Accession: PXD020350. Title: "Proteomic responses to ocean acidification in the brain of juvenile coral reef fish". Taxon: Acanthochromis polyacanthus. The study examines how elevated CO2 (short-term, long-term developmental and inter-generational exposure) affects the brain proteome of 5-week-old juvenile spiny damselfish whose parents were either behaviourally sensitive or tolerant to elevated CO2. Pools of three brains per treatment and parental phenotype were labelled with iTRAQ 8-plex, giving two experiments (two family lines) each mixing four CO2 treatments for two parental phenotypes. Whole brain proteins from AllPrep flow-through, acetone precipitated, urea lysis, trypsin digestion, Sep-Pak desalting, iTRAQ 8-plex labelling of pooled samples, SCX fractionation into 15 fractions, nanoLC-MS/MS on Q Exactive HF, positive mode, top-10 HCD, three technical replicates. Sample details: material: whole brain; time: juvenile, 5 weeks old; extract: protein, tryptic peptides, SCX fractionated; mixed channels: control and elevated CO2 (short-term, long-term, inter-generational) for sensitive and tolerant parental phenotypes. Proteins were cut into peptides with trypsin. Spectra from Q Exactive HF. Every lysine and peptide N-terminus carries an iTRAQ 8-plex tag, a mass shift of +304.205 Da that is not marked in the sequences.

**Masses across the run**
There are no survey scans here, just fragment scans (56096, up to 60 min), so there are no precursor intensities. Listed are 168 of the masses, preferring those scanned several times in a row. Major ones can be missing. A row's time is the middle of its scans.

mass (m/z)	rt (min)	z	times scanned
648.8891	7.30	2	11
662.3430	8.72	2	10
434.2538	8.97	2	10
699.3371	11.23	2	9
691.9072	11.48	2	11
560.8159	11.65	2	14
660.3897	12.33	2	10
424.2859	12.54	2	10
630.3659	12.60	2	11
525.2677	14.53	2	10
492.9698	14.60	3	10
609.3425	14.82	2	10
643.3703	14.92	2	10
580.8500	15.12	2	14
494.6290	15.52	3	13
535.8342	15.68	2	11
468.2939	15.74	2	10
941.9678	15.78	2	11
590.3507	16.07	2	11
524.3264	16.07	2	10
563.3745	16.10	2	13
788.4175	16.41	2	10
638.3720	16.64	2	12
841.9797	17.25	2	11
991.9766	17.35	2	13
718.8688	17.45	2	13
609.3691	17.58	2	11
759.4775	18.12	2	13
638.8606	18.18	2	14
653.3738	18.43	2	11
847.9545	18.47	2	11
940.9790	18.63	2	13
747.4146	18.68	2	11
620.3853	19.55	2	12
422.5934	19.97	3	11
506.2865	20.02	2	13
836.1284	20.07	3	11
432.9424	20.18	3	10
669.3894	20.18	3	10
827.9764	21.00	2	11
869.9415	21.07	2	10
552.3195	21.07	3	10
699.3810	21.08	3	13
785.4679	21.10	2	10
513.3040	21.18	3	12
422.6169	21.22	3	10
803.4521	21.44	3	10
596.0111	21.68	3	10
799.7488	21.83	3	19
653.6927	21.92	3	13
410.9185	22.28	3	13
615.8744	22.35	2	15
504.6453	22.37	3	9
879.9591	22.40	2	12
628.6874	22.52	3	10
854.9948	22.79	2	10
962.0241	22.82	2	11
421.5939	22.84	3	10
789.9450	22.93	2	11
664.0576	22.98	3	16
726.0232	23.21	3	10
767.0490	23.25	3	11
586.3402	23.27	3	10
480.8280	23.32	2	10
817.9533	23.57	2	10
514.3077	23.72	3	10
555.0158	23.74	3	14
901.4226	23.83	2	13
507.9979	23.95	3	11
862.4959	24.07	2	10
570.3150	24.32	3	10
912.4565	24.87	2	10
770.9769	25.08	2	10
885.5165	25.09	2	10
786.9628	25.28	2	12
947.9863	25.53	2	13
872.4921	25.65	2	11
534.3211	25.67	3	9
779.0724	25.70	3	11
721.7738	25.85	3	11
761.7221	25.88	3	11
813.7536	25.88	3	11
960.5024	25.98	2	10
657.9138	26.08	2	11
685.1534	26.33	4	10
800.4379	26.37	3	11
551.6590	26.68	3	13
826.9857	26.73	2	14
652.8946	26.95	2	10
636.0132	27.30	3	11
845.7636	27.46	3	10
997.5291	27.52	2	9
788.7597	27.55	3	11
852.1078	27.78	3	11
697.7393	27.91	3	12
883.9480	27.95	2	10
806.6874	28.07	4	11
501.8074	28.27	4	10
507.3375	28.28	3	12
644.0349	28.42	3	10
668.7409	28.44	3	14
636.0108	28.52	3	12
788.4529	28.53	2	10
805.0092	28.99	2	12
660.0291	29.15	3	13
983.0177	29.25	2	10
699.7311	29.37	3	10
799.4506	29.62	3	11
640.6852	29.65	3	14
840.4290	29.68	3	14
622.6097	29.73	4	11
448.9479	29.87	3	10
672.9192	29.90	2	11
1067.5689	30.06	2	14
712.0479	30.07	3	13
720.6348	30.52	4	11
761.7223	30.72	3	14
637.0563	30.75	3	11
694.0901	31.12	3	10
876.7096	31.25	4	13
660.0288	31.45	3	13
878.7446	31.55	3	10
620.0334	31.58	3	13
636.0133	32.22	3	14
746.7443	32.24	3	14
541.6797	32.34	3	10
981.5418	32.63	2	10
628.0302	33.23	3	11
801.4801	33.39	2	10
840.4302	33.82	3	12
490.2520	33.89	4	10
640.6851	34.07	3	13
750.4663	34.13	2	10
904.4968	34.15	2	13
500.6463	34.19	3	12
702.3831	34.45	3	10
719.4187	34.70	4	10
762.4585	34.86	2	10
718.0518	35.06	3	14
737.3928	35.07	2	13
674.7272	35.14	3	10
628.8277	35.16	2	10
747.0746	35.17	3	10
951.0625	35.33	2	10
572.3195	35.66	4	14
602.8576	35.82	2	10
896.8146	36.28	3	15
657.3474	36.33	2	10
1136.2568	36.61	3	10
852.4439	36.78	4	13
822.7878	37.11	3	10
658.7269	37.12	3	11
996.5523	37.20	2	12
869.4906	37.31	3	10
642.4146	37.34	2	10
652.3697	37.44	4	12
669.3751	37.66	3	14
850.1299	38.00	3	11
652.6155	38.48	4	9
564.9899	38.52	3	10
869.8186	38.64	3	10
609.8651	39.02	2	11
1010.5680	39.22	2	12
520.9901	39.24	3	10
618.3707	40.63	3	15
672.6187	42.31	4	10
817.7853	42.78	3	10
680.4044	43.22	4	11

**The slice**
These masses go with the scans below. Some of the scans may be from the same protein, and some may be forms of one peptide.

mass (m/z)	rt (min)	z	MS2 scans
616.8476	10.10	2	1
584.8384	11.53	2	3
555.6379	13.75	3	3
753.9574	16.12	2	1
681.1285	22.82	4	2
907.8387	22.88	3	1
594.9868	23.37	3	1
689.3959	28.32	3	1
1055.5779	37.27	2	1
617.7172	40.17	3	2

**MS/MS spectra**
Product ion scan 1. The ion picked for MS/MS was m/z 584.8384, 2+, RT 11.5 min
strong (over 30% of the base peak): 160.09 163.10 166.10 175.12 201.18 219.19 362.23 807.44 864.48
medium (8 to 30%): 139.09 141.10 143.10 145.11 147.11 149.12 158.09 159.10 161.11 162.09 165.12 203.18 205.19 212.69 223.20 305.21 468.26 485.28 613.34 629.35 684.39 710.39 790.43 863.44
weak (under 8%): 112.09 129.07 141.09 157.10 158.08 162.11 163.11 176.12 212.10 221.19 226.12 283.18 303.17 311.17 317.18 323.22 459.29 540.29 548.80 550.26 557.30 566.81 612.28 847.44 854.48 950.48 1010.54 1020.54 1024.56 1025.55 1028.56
Assigned peaks: 112.09 immonium R-NH3, 158.09 y1-NH3, 175.12 y1, 212.10 PGG internal, 226.12 PGA internal, 305.21 whole tag, 311.17 PGGV internal, 362.23 b1, 459.29 b2, 468.26 y5-NH3, 485.28 y5, 613.34 y7, 684.39 b5, 710.39 y8, 790.43 y9-NH3, 807.44 y9
Matches: {"GPPGAPGGVR": "near certain, 99%"}
Source protein: Contactin 1 (A0A3Q1GSJ0)

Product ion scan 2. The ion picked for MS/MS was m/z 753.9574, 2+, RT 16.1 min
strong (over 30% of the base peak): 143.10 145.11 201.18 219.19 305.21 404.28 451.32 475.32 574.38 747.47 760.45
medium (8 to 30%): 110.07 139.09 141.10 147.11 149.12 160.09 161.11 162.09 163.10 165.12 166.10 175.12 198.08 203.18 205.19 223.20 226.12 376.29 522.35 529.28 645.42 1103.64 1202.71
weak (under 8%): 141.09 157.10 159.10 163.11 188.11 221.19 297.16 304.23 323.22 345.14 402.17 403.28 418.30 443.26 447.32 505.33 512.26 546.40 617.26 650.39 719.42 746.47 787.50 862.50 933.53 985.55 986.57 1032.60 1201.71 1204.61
Assigned peaks: 226.12 PQ internal, 297.16 PQA internal, 305.21 whole tag, 376.29 a1, 404.28 b1, 447.32 a2, 451.32 y1, 475.32 b2, 505.33 y2-NH3, 522.35 y2, 574.38 b3, 645.42 b4, 747.47 y4, 760.45 b5, 862.50 y5, 933.53 y6, 985.55 b7, 1032.60 y7, 1103.64 y8
Matches: {"VAVADPQAK": "near certain, 99%"}
Source protein: Contactin 1 (A0A3Q1GSJ0)

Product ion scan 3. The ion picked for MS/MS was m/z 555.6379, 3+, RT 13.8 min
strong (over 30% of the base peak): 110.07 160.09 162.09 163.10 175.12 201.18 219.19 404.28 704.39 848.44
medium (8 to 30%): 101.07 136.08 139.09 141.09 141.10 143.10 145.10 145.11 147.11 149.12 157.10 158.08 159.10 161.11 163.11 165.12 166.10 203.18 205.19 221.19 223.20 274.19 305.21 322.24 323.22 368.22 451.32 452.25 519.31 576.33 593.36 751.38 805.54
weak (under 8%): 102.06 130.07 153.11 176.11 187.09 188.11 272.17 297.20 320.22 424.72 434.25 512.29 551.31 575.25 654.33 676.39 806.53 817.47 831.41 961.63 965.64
Assigned peaks: 101.07 immonium Q, 102.06 immonium E, 110.07 immonium H, 175.12 y1, 274.19 y2, 305.21 whole tag, 404.28 b1, 424.72 y7²⁺, 519.31 b2, 575.25 PPNHE internal, 576.33 b3, 654.33 y5, 676.39 a4, 704.39 b4, 751.38 y6, 817.47 b5, 831.41 y7-NH3, 848.44 y7
Matches: {"VDGQLPPNHEVR": "near certain, 99%"}
Source protein: Contactin 1 (A0A3Q1GSJ0)

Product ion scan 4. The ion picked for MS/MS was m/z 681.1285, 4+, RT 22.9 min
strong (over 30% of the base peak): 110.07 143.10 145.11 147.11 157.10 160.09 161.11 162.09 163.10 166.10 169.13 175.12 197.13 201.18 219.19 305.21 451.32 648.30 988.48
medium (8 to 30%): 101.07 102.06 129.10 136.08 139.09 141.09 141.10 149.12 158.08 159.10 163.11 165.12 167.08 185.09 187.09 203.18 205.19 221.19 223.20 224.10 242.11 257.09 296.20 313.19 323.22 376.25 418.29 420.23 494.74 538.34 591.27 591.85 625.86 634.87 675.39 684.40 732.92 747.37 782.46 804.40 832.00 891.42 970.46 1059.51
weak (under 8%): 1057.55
Assigned peaks: 175.12 y1, 224.10 PSG-H2O internal, 242.11 PSG internal, 296.20 VPV internal, 305.21 whole tag, 420.23 b1, 494.74 y12²⁺, 625.86 b6-H2O²⁺, 634.87 b6²⁺, 648.30 y8, 675.39 b7-H2O²⁺, 684.40 b7²⁺, 732.92 b8²⁺, 747.37 y9, 782.46 b9²⁺, 804.40 y10, 832.00 b10²⁺, 891.42 y11, 970.46 y12-H2O, 988.48 y12, 1059.51 y13
Matches: {"DKTLDSVPVVAPSGVGGGGGTSR": "near certain, 99%"}
Source protein: Contactin 1 (A0A3Q1GSJ0)

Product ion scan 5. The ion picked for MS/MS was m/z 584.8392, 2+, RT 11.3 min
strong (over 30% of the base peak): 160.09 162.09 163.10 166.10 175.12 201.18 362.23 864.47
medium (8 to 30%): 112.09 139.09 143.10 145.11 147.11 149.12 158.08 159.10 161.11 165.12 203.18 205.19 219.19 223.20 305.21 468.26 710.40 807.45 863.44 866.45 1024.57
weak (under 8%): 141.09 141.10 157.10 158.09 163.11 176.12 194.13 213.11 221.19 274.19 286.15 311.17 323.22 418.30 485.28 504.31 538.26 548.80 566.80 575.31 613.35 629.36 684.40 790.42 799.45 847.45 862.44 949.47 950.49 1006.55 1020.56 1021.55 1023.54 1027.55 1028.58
Same precursor as scan 1 and at about the same time. Recurring here: that scan's b1, b5, y1, y5, y7, y8 and y9.
Assigned peaks: 112.09 immonium R-NH3, 158.09 y1-NH3, 175.12 y1, 274.19 y2, 305.21 whole tag, 362.23 b1, 468.26 y5-NH3, 485.28 y5, 613.35 y7, 684.40 b5, 710.40 y8, 790.42 y9-NH3, 807.45 y9
Matches: {"GPPGAPGGVR": "near certain, 99%"}
Source protein: Contactin 1 (A0A3Q1GSJ0)

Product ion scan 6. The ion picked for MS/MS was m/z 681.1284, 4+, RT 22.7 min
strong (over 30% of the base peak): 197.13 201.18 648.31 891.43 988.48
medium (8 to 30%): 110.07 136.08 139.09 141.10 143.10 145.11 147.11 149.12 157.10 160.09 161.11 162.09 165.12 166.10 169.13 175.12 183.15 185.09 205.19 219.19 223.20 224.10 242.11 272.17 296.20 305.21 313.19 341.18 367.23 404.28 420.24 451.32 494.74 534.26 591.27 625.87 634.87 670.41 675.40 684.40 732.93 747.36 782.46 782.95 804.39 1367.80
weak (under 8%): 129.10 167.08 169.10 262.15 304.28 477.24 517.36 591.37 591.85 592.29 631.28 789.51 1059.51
The same precursor as scan 4 and at about the same time. Shared peaks include that scan's b9²⁺, y1, y8, y10, y11, y12, y12²⁺ and y13.
Assigned peaks: 129.10 GV-CO internal, 141.10 AP-CO internal, 157.10 GV internal, 167.08 PS-H2O internal, 169.10 AP internal, 169.13 VP-CO internal, 175.12 y1, 185.09 PS internal, 197.13 VP internal, 224.10 PSG-H2O internal, 242.11 PSG internal, 262.15 y2, 296.20 VPV internal, 305.21 whole tag, 341.18 PSGV internal, 367.23 PVVA internal, 420.24 b1, 477.24 y5, 494.74 y12²⁺, 534.26 y6, 625.87 b6-H2O²⁺, 631.28 y8-NH3, 634.87 b6²⁺, 648.31 y8, 675.40 b7-H2O²⁺, 684.40 b7²⁺, 732.93 b8²⁺, 782.46 b9²⁺, 804.39 y10, 891.43 y11, 988.48 y12, 1059.51 y13, 1367.80 b7
Matches: {"DKTLDSVPVVAPSGVGGGGGTSR": "near certain, 99%"}
Source protein: Contactin 1 (A0A3Q1GSJ0)

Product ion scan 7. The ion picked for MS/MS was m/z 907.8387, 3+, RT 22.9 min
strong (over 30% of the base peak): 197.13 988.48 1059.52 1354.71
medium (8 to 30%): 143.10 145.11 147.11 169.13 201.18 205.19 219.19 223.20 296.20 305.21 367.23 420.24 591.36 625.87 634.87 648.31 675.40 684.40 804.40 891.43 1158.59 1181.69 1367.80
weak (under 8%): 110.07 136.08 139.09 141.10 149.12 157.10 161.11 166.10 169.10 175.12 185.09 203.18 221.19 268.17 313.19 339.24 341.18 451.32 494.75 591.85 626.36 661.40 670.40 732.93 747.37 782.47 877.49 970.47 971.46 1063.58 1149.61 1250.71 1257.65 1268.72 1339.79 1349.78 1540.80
Same neutral mass as scan 4, in a different charge state and at about the same time. The peaks in common include that scan's y1, y8, y9, y10, y11, y12, y12²⁺ and y13.
Assigned peaks: 141.10 AP-CO internal, 157.10 GV internal, 169.10 AP internal, 169.13 VP-CO internal, 175.12 y1, 185.09 PS internal, 197.13 VP internal, 268.17 VAP internal, 296.20 VPV internal, 305.21 whole tag, 341.18 PSGV internal, 367.23 PVVA internal, 420.24 b1, 494.75 y12²⁺, 591.36 b5²⁺, 625.87 b6-H2O²⁺, 626.36 b6-NH3²⁺, 634.87 b6²⁺, 648.31 y8, 675.40 b7-H2O²⁺, 684.40 b7²⁺, 732.93 b8²⁺, 747.37 y9, 782.47 b9²⁺, 804.40 y10, 891.43 y11, 970.47 y12-H2O, 971.46 y12-NH3, 988.48 y12, 1059.52 y13, 1158.59 y14, 1181.69 b5, 1250.71 b6-H2O, 1257.65 y15, 1268.72 b6, 1349.78 b7-H2O, 1354.71 y16, 1367.80 b7, 1540.80 y18
Matches: {"DKTLDSVPVVAPSGVGGGGGTSR": "near certain, 99%"}
Source protein: Contactin 1 (A0A3Q1GSJ0)

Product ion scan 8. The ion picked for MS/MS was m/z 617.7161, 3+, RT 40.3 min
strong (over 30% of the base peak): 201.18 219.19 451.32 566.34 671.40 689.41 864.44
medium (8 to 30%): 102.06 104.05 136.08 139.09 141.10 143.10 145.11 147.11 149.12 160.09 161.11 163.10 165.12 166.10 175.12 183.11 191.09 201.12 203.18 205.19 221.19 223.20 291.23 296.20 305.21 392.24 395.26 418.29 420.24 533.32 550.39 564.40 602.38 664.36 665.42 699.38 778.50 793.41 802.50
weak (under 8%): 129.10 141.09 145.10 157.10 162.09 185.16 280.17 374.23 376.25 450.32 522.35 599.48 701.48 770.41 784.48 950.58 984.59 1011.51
Assigned peaks: 305.21 whole tag, 392.24 b1, 451.32 y1, 566.34 y2, 602.38 b3, 665.42 y3, 671.40 b4-H2O, 689.41 b4, 778.50 y4, 784.48 b5-H2O, 802.50 b5, 950.58 y6
Matches: {"SPLSIVTALVDK": "near certain, 99%"}
Source protein: HotDog ACOT-type domain-containing protein (A0A3Q1FQC6)

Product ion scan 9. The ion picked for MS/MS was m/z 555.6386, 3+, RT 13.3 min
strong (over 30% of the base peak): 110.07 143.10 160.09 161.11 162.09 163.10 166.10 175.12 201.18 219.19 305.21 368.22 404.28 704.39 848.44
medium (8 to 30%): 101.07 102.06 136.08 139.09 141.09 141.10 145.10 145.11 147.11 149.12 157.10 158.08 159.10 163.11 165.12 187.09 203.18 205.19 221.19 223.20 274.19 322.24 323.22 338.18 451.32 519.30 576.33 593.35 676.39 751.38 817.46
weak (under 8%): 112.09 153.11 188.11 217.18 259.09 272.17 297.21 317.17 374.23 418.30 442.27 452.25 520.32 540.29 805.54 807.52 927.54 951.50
Same precursor as scan 3 and at about the same time. Recurring here: that scan's b2, b3, b4, b5, y1, y2, y6 and y7.
Assigned peaks: 101.07 immonium Q, 102.06 immonium E, 110.07 immonium H, 112.09 immonium R-NH3, 175.12 y1, 274.19 y2, 305.21 whole tag, 404.28 b1, 519.30 b2, 540.29 y4, 576.33 b3, 676.39 a4, 704.39 b4, 751.38 y6, 817.46 b5, 848.44 y7
Matches: {"VDGQLPPNHEVR": "near certain, 99%"}
Source protein: Contactin 1 (A0A3Q1GSJ0)

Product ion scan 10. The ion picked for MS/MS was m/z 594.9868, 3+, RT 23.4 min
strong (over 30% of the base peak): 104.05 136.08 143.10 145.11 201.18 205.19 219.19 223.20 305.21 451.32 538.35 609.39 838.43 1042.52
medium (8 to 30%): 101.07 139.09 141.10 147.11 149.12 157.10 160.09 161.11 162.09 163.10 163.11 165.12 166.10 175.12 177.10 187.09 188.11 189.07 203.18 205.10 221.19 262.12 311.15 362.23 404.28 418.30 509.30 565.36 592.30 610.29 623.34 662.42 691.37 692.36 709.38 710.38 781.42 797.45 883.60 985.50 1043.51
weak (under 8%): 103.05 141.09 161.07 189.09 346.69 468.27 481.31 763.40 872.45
Assigned peaks: 104.05 immonium M, 262.12 GFG internal, 305.21 whole tag, 362.23 b1, 451.32 y1, 481.31 a2, 509.30 b2, 538.35 y2, 609.39 y3, 623.34 b3, 692.36 b4-H2O, 710.38 b4, 763.40 b5-H2O, 781.42 b5, 797.45 y5, 838.43 b6, 985.50 b7, 1042.52 b8
Matches: {"GFNSAGFGMASK as its M+1 isotope": "near certain, 99%"}
Source protein: Contactin 1 (A0A3Q1GSJ0)

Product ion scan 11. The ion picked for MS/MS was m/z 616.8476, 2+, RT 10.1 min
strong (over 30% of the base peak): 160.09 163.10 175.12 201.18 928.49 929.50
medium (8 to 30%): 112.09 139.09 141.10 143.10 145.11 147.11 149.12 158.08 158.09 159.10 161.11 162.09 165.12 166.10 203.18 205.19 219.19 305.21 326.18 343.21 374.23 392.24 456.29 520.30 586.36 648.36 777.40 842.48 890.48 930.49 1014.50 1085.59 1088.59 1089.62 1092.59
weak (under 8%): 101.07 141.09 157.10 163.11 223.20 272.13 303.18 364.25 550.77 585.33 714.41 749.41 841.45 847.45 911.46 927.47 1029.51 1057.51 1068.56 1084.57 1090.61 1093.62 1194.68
Assigned peaks: 101.07 immonium Q, 112.09 immonium R-NH3, 158.09 y1-NH3, 175.12 y1, 326.18 y3-NH3, 343.21 y3, 364.25 a1, 392.24 b1, 456.29 y4, 520.30 b2, 585.33 y5, 648.36 b3, 749.41 a4, 777.40 b4, 841.45 y7, 890.48 b5
Matches: {"SQQELPAR": "near certain, 99%"}
Source protein: HotDog ACOT-type domain-containing protein (A0A3Q1FQC6)

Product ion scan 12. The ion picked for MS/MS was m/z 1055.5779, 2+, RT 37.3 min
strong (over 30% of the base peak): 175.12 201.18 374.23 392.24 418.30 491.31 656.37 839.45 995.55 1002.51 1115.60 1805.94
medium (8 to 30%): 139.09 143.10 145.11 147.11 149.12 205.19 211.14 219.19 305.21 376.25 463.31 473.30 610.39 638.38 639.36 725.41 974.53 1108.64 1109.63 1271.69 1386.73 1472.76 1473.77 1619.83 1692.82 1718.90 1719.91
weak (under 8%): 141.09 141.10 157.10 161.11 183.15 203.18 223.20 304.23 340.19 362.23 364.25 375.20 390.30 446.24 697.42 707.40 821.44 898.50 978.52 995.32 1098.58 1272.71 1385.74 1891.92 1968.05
Assigned peaks: 175.12 y1, 183.15 IP-CO internal, 211.14 IP internal, 305.21 whole tag, 364.25 a1, 375.20 y3, 392.24 b1, 446.24 y4, 463.31 a2, 473.30 b2-H2O, 491.31 b2, 610.39 a3, 638.38 b3, 656.37 y6, 707.40 b4-H2O, 725.41 b4, 821.44 b5-H2O, 839.45 b5, 898.50 y8, 978.52 y9-NH3, 995.55 y9, 1002.51 b6, 1098.58 b7-NH3, 1108.64 y10, 1115.60 b7, 1271.69 y11, 1385.74 y12, 1472.76 y13, 1473.77 y13 iso1, 1619.83 y14, 1718.90 y15, 1719.91 y15 iso1
Matches: {"SVFSNYIPLEPLAAER": "near certain, 99%"}
Source protein: Contactin 1 (A0A3Q1GSJ0)

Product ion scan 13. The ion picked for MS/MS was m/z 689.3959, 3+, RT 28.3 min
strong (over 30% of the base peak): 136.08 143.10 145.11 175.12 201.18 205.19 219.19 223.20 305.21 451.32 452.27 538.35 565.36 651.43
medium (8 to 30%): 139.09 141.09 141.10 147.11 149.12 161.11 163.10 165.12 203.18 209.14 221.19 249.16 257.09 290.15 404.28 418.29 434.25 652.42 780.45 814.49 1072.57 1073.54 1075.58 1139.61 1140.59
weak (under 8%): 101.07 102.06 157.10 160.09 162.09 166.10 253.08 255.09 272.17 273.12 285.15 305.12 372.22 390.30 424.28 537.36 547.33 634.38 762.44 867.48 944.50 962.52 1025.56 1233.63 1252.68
Assigned peaks: 101.07 immonium Q, 136.08 immonium Y, 273.12 TGN internal, 285.15 GNL internal, 305.21 whole tag, 424.28 a1, 451.32 y1, 452.27 b1, 538.35 y2, 565.36 b2, 634.38 b3-H2O, 651.43 y3, 762.44 b4-H2O, 780.45 b4, 814.49 y4, 867.48 b5, 1025.56 b7, 1139.61 b8, 1252.68 b9
Matches: {"FISQSTGNLYISK": "near certain, 99%"}
Source protein: Contactin 1 (A0A3Q1GSJ0)

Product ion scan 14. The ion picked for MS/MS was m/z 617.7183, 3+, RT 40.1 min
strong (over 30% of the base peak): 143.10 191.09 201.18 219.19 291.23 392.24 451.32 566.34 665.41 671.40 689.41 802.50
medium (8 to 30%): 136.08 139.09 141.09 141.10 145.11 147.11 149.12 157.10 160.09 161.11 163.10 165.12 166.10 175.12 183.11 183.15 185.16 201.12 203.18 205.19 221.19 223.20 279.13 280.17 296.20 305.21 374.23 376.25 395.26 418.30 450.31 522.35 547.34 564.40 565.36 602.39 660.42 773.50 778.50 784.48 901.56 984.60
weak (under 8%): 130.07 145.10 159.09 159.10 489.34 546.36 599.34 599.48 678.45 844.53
Same precursor as scan 8 and at about the same time. Recurring here: that scan's b1, b3, b4, b5, y1, y2, y3 and y4.
Assigned peaks: 305.21 whole tag, 392.24 b1, 451.32 y1, 566.34 y2, 602.39 b3, 665.41 y3, 671.40 b4-H2O, 689.41 b4, 778.50 y4, 784.48 b5-H2O, 802.50 b5, 901.56 b6, 984.60 b7-H2O
Matches: {"SPLSIVTALVDK": "near certain, 99%"}
Source protein: HotDog ACOT-type domain-containing protein (A0A3Q1FQC6)

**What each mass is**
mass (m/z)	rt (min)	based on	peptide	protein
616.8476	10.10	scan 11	SQQELPAR	HotDog ACOT-type domain-containing protein (A0A3Q1FQC6)
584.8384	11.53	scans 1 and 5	GPPGAPGGVR	Contactin 1 (A0A3Q1GSJ0)
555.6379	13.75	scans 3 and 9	VDGQLPPNHEVR	Contactin 1 (A0A3Q1GSJ0)
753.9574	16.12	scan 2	VAVADPQAK	Contactin 1 (A0A3Q1GSJ0)
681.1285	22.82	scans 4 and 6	DKTLDSVPVVAPSGVGGGGGTSR	Contactin 1 (A0A3Q1GSJ0)
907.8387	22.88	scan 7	DKTLDSVPVVAPSGVGGGGGTSR	Contactin 1 (A0A3Q1GSJ0)
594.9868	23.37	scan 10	GFNSAGFGMASK as its M+1 isotope	Contactin 1 (A0A3Q1GSJ0)
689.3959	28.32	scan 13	FISQSTGNLYISK	Contactin 1 (A0A3Q1GSJ0)
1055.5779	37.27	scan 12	SVFSNYIPLEPLAAER	Contactin 1 (A0A3Q1GSJ0)
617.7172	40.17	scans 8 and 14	SPLSIVTALVDK	HotDog ACOT-type domain-containing protein (A0A3Q1FQC6)

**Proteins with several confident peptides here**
- Scans 1, 2, 3, 4, 5, 6, 7, 9, 10, 12 and 13: 7 peptides of Contactin 1 (A0A3Q1GSJ0). These scans cover residues 189-201, 222-237, 280-291, 603-612, 701-723, 759-767 and 886-897 of its 1021 residues.
- Scans 8, 11 and 14: 2 peptides of HotDog ACOT-type domain-containing protein (A0A3Q1FQC6). These scans cover residues 14-21 and 80-91 of its 139 residues.